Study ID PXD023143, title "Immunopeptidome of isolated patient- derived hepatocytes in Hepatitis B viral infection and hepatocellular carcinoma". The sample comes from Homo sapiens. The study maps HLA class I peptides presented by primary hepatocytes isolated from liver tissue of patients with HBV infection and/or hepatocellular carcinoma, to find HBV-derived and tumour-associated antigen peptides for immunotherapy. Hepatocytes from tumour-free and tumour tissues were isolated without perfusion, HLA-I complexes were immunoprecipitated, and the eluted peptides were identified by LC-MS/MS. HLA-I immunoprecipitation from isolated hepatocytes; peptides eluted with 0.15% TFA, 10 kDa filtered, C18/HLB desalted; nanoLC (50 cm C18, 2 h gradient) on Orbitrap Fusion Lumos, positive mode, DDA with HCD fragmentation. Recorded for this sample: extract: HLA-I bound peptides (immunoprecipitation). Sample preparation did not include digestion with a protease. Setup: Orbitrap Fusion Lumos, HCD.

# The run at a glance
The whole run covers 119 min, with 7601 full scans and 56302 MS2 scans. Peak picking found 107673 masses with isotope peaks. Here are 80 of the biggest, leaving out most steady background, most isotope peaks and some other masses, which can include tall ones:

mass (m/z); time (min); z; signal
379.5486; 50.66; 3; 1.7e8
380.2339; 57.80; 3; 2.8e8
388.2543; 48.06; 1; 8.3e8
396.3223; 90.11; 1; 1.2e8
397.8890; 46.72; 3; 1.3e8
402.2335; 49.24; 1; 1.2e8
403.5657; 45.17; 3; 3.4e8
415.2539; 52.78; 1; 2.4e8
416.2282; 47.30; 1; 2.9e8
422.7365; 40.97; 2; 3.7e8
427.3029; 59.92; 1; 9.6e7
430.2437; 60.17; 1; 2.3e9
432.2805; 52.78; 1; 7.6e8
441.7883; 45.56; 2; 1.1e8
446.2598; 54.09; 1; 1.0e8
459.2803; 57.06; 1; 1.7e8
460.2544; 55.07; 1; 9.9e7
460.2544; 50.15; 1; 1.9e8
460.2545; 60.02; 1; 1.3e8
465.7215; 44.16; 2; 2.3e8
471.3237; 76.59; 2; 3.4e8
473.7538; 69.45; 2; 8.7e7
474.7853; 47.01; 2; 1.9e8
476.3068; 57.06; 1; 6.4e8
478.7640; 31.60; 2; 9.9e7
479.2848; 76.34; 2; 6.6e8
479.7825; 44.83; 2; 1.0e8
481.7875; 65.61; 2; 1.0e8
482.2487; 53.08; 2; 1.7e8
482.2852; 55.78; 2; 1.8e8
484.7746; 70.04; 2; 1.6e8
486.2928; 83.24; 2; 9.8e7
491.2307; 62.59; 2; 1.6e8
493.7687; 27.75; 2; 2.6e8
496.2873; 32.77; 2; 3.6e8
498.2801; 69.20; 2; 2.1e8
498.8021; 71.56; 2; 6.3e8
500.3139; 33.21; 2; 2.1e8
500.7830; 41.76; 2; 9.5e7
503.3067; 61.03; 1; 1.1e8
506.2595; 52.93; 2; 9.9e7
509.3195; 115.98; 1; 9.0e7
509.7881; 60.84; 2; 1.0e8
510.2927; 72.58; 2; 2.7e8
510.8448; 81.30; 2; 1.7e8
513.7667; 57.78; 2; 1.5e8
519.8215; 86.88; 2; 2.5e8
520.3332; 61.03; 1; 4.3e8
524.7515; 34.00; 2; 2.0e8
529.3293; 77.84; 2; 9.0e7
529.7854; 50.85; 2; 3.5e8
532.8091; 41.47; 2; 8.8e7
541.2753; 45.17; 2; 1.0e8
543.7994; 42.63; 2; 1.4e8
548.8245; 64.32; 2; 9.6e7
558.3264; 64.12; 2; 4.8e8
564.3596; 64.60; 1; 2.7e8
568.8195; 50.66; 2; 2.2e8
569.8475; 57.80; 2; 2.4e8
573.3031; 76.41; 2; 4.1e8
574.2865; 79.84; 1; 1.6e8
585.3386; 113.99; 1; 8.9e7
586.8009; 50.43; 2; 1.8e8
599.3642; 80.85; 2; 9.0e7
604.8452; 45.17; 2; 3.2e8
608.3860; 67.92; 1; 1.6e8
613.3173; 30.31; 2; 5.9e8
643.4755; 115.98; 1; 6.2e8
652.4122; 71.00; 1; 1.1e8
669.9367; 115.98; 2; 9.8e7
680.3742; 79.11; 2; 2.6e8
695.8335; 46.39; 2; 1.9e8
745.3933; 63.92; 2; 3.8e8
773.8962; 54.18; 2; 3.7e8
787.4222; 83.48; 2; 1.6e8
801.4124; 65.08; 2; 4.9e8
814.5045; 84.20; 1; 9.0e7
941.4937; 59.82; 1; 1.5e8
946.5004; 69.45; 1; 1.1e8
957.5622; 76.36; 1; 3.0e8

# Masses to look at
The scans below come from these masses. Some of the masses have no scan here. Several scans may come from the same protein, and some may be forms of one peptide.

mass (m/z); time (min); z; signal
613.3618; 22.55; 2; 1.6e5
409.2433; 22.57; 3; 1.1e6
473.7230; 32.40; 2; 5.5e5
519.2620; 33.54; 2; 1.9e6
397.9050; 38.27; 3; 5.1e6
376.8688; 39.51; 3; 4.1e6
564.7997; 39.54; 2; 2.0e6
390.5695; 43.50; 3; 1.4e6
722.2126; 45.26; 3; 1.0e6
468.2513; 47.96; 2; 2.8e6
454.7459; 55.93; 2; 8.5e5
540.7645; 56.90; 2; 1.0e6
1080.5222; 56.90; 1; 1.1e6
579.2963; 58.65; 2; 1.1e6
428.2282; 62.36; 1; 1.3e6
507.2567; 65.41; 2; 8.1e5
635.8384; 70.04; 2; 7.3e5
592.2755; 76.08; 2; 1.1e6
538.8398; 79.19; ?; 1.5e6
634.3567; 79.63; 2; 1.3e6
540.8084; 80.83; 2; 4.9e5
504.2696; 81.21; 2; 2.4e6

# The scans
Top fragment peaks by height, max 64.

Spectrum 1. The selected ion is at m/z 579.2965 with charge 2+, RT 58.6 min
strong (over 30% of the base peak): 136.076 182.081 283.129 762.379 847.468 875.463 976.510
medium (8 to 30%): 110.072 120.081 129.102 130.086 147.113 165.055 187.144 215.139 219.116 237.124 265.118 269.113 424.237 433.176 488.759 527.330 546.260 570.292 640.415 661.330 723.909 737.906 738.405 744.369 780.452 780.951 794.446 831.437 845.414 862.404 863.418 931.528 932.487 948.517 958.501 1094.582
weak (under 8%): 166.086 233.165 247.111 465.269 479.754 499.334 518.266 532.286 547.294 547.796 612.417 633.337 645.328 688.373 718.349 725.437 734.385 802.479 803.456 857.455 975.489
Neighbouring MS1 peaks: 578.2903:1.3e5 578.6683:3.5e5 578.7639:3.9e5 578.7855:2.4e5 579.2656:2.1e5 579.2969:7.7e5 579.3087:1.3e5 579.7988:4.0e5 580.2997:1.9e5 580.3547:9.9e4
First choice: LFRDETLTY
Match confidence: firm
Peak identities: 875.46 b7; 182.08 y1; 283.13 y2; 762.38 b6; 136.08 immonium Y; 847.47 a7; 976.51 b8; 958.50 b8-H2O; 744.37 b6-H2O; 570.29 prec-H2O++; 948.52 a8; 661.33 b5; 488.76 b8++; 120.08 immonium F; 215.14 int TL; 187.14 int TL-CO; 265.12 y2-H2O; 857.46 b7-H2O; 734.39 a6; 633.34 a5; 532.29 b4; 479.75 b8-H2O++; 233.17 a2

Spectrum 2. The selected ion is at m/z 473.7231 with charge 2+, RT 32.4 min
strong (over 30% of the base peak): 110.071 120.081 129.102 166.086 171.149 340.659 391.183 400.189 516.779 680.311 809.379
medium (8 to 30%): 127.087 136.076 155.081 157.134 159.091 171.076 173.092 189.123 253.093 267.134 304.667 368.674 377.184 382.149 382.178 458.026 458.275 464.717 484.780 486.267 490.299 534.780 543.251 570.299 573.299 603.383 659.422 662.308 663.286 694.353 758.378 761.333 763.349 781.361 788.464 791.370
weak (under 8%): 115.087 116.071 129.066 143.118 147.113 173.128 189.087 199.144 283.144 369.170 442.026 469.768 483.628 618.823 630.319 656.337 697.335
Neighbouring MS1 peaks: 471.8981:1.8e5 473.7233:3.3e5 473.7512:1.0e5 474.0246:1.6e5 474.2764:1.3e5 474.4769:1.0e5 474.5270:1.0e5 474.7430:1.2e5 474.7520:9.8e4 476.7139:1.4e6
First choice: HDRVGDTF
Match confidence: good
Peak identities: 809.38 y7; 340.66 b6++; 110.07 immonium H; 680.31 b6; 166.09 y1; 120.08 immonium F; 391.18 b7++; 464.72 prec-H2O++; 694.35 y6; 763.35 b7-H2O; 267.13 y2; 781.36 b7; 791.37 y7-H2O; 253.09 b2; 382.18 b7-H2O++; 663.29 b6-NH3; 283.14 b5++

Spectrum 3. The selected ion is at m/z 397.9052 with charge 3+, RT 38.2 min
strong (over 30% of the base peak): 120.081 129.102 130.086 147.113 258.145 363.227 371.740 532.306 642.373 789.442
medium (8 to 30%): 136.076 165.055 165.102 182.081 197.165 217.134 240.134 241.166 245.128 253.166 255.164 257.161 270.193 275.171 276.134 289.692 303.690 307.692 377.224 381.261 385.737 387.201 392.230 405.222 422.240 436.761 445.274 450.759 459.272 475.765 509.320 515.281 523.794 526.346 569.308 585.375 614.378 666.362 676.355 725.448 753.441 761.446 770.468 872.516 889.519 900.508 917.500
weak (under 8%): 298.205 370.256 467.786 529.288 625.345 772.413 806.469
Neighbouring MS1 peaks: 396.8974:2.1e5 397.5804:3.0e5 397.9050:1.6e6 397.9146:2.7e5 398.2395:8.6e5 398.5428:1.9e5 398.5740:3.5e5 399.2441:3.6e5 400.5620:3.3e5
First choice: KLRQPFFQK
Match confidence: firm
Peak identities: 129.10 y1-H2O; 120.08 immonium F; 532.31 y8++; 130.09 y1-NH3; 147.11 y1; 258.15 y2-NH3; 753.44 b6-NH3; 523.79 y8-NH3++; 422.24 y3; 377.22 b6-NH3++; 509.32 b4-NH3; 303.69 b5-NH3++; 392.23 prec-NH3+++; 385.74 b6++; 459.27 b7++; 276.13 int FQ; 255.16 b4-NH3++; 569.31 y4; 257.16 y2-H2O; 270.19 int LR; 475.77 y7++; 275.17 y2; 666.36 y5; 526.35 b4; 770.47 b6; 900.51 b7-NH3; 245.13 int PF; 381.26 b3-NH3; 217.13 int PF-CO; 450.76 b7-NH3++; 529.29 int RQPF

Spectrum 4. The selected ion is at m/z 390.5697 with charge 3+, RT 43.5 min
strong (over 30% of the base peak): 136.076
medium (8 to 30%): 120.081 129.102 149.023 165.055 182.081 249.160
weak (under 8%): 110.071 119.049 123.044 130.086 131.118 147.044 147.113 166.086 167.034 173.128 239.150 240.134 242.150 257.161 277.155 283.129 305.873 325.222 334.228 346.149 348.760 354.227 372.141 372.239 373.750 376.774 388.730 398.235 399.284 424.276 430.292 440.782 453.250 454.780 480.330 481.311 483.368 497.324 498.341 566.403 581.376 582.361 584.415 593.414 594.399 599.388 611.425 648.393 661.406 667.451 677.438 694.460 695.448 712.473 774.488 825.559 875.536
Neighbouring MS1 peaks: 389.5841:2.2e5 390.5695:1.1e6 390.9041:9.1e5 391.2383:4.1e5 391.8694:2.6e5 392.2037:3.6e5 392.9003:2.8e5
First choice: YLQKKIITY
Match confidence: firm
Peak identities: 136.08 immonium Y; 249.16 a2; 182.08 y1; 277.16 b2; 283.13 y2; 774.49 b6; 242.15 int LQ; 661.41 b5; 875.54 y7-H2O; 498.34 int LQKK; 257.16 int QK; 483.37 int KKII

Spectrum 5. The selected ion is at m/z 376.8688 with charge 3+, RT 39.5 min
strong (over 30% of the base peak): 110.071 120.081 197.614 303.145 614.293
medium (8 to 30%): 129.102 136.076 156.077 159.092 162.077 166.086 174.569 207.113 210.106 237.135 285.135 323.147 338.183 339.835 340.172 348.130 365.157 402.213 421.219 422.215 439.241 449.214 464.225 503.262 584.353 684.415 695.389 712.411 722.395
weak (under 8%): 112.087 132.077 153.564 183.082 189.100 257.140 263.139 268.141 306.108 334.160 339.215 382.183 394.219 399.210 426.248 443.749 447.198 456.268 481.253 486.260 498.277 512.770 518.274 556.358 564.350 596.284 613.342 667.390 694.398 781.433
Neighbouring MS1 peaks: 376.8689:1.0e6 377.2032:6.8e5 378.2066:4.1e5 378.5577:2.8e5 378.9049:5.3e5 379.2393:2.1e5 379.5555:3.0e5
First choice: NQRVQTVHF
Match confidence: firm
Peak identities: 110.07 immonium H; 303.15 y2; 614.29 y5-NH3; 120.08 immonium F; 503.26 y4; 285.14 y2-H2O; 166.09 y1; 402.21 y3; 237.14 int VH; 338.18 int TVH; 443.75 y7++; 382.18 b3-NH3; 399.21 b3; 112.09 immonium R-NH3; 498.28 b4; 481.25 b4-NH3

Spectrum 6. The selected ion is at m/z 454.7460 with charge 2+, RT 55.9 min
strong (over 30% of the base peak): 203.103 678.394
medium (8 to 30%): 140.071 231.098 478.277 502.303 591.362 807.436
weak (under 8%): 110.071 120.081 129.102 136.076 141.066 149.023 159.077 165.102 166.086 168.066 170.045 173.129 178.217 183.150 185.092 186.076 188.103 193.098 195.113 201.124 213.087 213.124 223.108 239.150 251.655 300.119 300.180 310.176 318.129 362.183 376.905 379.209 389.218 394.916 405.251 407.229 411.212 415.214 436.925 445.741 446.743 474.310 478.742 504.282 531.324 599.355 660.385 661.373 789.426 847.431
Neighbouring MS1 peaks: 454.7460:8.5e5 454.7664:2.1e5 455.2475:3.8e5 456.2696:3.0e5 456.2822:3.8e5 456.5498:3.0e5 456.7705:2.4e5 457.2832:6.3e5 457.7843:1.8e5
First choice: TESLVRGF
Match confidence: firm
Peak identities: 678.39 y6; 203.10 a2; 231.10 b2; 478.28 y4; 591.36 y5; 807.44 y7; 379.21 y3; 789.43 y7-H2O; 120.08 immonium F; 318.13 b3; 362.18 y3-NH3; 173.13 int SL-CO; 300.12 b3-H2O; 201.12 int SL; 660.39 y6-H2O; 445.74 prec-H2O++; 213.09 b2-H2O; 166.09 y1; 223.11 y2; 661.37 y6-NH3

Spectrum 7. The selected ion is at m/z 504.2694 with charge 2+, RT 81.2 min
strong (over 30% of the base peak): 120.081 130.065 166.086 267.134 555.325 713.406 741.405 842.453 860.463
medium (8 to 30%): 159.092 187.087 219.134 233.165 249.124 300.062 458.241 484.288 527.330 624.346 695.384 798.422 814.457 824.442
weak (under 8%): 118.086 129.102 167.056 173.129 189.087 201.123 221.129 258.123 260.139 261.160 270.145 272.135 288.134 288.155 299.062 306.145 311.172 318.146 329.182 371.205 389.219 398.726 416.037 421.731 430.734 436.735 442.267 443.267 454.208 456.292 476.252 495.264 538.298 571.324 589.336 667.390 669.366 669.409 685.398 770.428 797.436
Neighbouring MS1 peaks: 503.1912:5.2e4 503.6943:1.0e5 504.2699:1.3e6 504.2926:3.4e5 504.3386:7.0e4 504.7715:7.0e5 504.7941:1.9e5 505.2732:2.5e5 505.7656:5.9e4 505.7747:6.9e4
First choice: RDVLAWTF
Match confidence: firm
Peak identities: 741.41 b6; 555.33 b5; 166.09 y1; 713.41 a6; 267.13 y2; 120.08 immonium F; 842.45 b7; 814.46 a7; 159.09 immonium W; 824.44 b7-H2O; 484.29 b4; 527.33 a5; 249.12 y2-H2O; 371.21 b3; 288.13 int WT; 456.29 a4; 272.14 b2; 258.12 int AW; 260.14 int WT-CO; 421.73 b7++; 495.26 prec-H2O++; 538.30 b5-NH3

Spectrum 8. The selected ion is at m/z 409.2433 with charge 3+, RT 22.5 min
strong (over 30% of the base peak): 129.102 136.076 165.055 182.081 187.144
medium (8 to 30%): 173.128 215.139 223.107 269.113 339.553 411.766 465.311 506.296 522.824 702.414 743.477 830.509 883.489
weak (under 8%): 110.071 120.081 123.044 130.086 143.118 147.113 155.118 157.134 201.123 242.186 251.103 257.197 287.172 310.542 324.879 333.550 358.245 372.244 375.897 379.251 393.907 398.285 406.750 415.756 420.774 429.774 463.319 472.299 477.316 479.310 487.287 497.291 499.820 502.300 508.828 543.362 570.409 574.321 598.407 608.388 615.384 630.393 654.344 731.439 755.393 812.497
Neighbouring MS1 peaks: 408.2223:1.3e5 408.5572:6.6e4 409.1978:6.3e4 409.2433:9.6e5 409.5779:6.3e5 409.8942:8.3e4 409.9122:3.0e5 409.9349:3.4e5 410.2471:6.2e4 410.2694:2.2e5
First choice: TLKKTGKTVSY
Match confidence: firm
Peak identities: 187.14 a2; 136.08 immonium Y; 182.08 y1; 269.11 y2; 215.14 b2; 173.13 int TV-CO; 522.82 b10++; 883.49 y8; 506.30 y9++; 755.39 y7; 257.20 int KK; 358.25 int KKT; 379.25 b7++; 497.29 y9-H2O++; 242.19 int LK; 479.31 b9++; 429.77 b8++; 251.10 y2-H2O; 287.17 int KTG; 201.12 int TV; 654.34 y6

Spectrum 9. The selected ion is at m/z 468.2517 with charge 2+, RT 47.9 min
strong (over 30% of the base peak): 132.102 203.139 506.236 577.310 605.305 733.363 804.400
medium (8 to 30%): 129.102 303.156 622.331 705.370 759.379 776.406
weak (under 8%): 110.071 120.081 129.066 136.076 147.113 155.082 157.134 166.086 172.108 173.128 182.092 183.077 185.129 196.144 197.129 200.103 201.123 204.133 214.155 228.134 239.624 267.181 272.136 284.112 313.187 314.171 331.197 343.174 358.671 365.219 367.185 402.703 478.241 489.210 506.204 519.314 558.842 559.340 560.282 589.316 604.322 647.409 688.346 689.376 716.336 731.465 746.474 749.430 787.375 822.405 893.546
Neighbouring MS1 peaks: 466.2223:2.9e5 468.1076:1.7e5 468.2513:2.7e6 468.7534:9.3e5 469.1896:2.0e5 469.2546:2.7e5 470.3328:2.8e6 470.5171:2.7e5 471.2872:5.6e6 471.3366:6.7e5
First choice: RDAYVQAL
Match confidence: firm
Peak identities: 733.36 b6; 605.31 b5; 506.24 b4; 132.10 y1; 577.31 a5; 203.14 y2; 804.40 b7; 776.41 a7; 705.37 a6; 303.16 b5++; 787.38 b7-NH3; 313.19 y3-H2O; 478.24 a4; 136.08 immonium Y; 228.13 int VQ; 343.17 b3; 716.34 b6-NH3; 200.10 int QA; 367.19 b6++; 402.70 b7++; 172.11 int QA-CO; 185.13 y2-H2O; 272.14 b2; 331.20 y3; 358.67 b6-NH3++; 314.17 y3-NH3; 489.21 b4-NH3

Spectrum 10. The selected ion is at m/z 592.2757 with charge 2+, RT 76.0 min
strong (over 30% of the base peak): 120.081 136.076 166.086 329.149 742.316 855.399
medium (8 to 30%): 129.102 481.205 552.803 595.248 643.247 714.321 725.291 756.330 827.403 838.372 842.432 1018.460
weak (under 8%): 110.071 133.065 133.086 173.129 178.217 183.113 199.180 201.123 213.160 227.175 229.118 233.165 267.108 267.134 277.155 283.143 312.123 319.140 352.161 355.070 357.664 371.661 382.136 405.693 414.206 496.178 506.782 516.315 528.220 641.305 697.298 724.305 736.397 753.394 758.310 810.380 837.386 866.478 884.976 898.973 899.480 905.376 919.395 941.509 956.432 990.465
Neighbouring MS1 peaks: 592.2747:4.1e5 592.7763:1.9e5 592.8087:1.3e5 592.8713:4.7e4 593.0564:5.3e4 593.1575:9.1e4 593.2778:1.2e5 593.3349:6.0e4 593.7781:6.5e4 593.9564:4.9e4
First choice: VDHENFIYF
Match confidence: firm
Peak identities: 742.32 b6; 136.08 immonium Y; 166.09 y1; 855.40 b7; 329.15 y2; 120.08 immonium F; 595.25 b5; 714.32 a6; 827.40 a7; 481.21 b4; 838.37 b7-NH3; 725.29 b6-NH3; 1018.46 b8; 352.16 b3; 724.31 b6-H2O; 110.07 immonium H; 990.47 a8; 528.22 int HENF; 382.14 int DHE; 277.16 int IY; 837.39 b7-H2O; 267.11 int HE; 496.18 int DHEN; 371.66 b6++

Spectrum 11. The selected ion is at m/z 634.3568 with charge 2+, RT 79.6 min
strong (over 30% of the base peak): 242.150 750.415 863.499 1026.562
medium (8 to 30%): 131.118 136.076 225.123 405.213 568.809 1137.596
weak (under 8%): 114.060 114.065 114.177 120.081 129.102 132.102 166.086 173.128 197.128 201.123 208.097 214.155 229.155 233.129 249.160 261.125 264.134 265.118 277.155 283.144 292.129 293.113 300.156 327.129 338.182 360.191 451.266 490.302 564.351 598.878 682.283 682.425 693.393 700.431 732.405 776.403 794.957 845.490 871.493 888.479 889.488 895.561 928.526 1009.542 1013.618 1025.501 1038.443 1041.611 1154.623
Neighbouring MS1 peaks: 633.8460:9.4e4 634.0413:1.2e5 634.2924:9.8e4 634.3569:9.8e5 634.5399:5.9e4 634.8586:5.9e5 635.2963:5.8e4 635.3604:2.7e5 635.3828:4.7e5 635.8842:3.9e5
First choice: IQYIGELLRY
Match confidence: firm
Peak identities: 1026.56 y8; 750.42 y6; 242.15 b2; 863.50 y7; 405.21 b3; 225.12 b2-NH3; 136.08 immonium Y; 1137.60 y9-NH3; 568.81 y9-H2O++; 564.35 y4; 1154.62 y9; 249.16 int YI-CO; 693.39 y5; 338.18 y2; 214.16 a2; 451.27 y3; 845.49 y7-H2O; 300.16 int IGE; 1009.54 y8-NH3; 732.41 y6-H2O; 292.13 int QY; 264.13 int QY-CO; 277.16 int YI

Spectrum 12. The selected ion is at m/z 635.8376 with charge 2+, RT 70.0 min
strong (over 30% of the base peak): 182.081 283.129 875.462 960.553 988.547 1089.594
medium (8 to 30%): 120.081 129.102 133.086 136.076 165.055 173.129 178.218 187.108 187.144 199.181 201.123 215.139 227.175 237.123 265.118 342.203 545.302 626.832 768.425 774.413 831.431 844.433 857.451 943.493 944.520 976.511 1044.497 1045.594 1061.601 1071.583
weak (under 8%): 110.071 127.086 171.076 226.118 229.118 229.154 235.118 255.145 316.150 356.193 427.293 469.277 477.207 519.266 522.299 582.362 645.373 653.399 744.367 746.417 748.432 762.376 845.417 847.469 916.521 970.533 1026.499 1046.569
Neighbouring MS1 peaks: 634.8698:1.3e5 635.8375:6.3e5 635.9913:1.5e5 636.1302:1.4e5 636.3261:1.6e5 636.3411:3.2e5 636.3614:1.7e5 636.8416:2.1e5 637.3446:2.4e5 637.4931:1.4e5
Compared with scan 1, the neutral mass is about 113.08 Da heavier. Shared peaks include that scan's y1 and y2. Moved by the same mass: that scan's b4 to 645.37 (b5 here), b5 to 774.41 (b6 here), b6 to 875.46 (b7 here), b7 to 988.55 (b8 here), b8 to 1089.59 (b9 here).
First choice: LLFRDETLTY
Match confidence: firm
Peak identities: 988.55 b8; 875.46 b7; 283.13 y2; 182.08 y1; 960.55 a8; 1089.59 b9; 136.08 immonium Y; 199.18 a2; 857.45 b7-H2O; 1044.50 y8; 120.08 immonium F; 1071.58 b9-H2O; 227.18 b2; 774.41 b6; 545.30 b9++; 626.83 prec-H2O++; 215.14 int TL; 265.12 y2-H2O; 1061.60 a9; 187.14 int TL-CO; 847.47 a7; 970.53 b8-H2O; 645.37 b5; 746.42 a6

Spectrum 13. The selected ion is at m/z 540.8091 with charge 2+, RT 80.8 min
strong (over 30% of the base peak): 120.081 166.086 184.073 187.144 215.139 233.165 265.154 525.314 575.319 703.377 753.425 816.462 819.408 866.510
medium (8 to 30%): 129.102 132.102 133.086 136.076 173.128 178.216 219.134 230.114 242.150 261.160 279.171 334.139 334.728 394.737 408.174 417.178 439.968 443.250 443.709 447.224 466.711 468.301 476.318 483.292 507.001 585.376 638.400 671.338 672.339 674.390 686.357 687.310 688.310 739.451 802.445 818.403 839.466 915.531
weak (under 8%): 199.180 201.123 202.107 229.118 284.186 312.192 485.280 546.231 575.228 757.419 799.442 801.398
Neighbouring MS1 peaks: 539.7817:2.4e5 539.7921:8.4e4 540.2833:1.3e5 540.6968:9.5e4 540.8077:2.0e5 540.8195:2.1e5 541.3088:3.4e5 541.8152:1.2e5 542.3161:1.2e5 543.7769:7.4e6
First choice: LQKDAFLVF
Match confidence: firm
Peak identities: 120.08 immonium F; 816.46 b7; 166.09 y1; 703.38 b6; 265.15 y2; 242.15 b2; 447.22 int DAFL; 686.36 b6-NH3; 839.47 y7; 915.53 b8; 334.14 int DAF; 799.44 b7-NH3

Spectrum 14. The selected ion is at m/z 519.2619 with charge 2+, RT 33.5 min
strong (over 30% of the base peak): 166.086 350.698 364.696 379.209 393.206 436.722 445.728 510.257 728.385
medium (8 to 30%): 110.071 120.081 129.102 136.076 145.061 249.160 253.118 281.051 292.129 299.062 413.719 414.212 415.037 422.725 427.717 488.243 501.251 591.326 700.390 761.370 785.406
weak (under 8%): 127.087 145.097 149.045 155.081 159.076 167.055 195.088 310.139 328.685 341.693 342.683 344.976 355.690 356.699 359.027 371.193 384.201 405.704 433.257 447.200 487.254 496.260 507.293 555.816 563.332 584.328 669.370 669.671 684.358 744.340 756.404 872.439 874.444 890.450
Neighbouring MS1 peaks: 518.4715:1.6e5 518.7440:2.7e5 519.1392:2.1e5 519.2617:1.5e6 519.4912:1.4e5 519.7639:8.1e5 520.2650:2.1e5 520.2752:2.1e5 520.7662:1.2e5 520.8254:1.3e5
First choice: YLRGTHGSF
Match confidence: firm
Peak identities: 393.21 b7++; 436.72 b8++; 510.26 prec-H2O++; 728.39 b6; 364.70 b6++; 166.09 y1; 427.72 b8-H2O++; 591.33 b5; 136.08 immonium Y; 253.12 y2; 785.41 b7; 700.39 a6; 761.37 y7; 249.16 a2; 120.08 immonium F; 292.13 y3-H2O; 110.07 immonium H; 145.06 int GS; 447.20 y4; 384.20 b7-H2O++; 310.14 y3; 744.34 y7-NH3; 433.26 b3; 872.44 b8; 563.33 a5; 355.69 b6-H2O++; 159.08 int GT; 195.09 int HG

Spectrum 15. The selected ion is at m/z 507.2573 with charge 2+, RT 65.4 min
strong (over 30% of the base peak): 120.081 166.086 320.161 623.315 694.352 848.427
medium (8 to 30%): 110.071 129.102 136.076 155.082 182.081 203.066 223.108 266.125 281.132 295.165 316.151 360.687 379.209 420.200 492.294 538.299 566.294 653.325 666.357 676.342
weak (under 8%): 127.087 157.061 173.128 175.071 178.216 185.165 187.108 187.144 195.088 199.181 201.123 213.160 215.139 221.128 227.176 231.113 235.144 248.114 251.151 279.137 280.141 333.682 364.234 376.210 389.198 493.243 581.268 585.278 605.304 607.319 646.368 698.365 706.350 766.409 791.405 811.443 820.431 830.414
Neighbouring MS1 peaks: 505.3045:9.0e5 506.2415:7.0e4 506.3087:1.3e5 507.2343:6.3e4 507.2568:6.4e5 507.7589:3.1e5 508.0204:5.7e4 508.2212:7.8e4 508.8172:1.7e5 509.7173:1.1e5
First choice: SDLLHGAPGF
Match confidence: firm
Peak identities: 694.35 b7; 320.16 y3; 120.08 immonium F; 166.09 y1; 623.32 b6; 848.43 b9; 666.36 a7; 155.08 int PG; 566.29 b5; 266.13 int HGA; 538.30 a5; 316.15 b3; 676.34 b7-H2O; 110.07 immonium H; 223.11 y2; 379.21 int LHGA; 203.07 b2; 811.44 y8; 195.09 int HG; 199.18 int LL-CO; 227.18 int LL; 175.07 a2; 251.15 int LH; 830.41 b9-H2O; 698.37 y7; 127.09 int PG-CO; 605.30 b6-H2O; 585.28 y6; 791.41 b8; 820.43 a9; 364.23 int LLH

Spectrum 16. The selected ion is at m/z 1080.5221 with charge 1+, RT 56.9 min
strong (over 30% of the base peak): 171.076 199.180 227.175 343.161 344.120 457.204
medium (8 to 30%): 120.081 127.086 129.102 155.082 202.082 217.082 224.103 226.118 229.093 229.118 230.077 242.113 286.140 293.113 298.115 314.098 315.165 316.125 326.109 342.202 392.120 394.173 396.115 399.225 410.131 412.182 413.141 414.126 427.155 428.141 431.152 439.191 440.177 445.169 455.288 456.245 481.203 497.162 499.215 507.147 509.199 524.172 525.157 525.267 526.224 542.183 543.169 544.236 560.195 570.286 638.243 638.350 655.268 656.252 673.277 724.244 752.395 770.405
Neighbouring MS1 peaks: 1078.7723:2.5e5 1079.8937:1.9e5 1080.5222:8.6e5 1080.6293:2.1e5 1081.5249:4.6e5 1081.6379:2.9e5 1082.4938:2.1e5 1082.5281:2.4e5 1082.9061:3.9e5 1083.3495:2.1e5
First choice: IIIDGGNSEY
Match confidence: good
Peak identities: 227.18 b2; 199.18 a2; 770.41 b8; 455.29 b4; 752.40 b8-H2O; 293.11 y2-H2O; 724.24 y7-NH3

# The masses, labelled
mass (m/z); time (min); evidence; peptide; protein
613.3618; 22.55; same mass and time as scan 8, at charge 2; TLKKTGKTVSY; ATOX1
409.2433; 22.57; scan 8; TLKKTGKTVSY; ATOX1
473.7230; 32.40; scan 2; HDRVGDTF; SLC27A2
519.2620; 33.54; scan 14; YLRGTHGSF; FCN2
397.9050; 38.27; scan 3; KLRQPFFQK; SET (or a close relative)
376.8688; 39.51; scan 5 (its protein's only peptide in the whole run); NQRVQTVHF; KCTD21 (rests on one peptide)
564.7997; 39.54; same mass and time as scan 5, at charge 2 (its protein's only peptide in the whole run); NQRVQTVHF; KCTD21 (rests on one peptide)
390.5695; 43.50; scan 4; YLQKKIITY; SLC27A2
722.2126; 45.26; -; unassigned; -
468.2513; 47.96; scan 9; RDAYVQAL; ARFGEF1 (or a close relative)
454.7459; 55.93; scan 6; TESLVRGF; HECW2
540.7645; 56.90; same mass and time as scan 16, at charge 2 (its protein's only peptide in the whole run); IIIDGGNSEY; PGD (rests on one peptide)
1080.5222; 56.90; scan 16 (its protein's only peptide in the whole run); IIIDGGNSEY; PGD (rests on one peptide)
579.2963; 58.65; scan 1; LFRDETLTY; SLC27A2
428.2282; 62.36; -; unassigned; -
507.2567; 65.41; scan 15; SDLLHGAPGF; SIPA1
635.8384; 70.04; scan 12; LLFRDETLTY; SLC27A2
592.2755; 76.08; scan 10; VDHENFIYF; SLC27A2
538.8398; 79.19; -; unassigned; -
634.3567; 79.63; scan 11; IQYIGELLRY; SLC27A2
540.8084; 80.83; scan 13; LQKDAFLVF; ARFGEF1 (or a close relative)
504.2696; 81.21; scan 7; RDVLAWTF; SIPA1

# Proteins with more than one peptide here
- Scans 1, 2, 4, 10, 11 and 12: 6 peptides of Long-chain fatty acid transport protein 2 (SLC27A2, O14975). These scans cover residues 72-81, 309-318, 386-394 and 469-485 of its 620 residues.
- Scans 7 and 15: 2 peptides of Signal-induced proliferation-associated protein 1 (SIPA1, Q96FS4). These scans cover residues 156-165 and 635-642 of its 1042 residues.
- Scans 9 and 13: 2 peptides of Brefeldin A-inhibited guanine nucleotide-exchange protein 1 (ARFGEF1, Q9Y6D6). These scans cover residues 419-427 and 996-1003 of its 1849 residues. Each could also come from a close relative.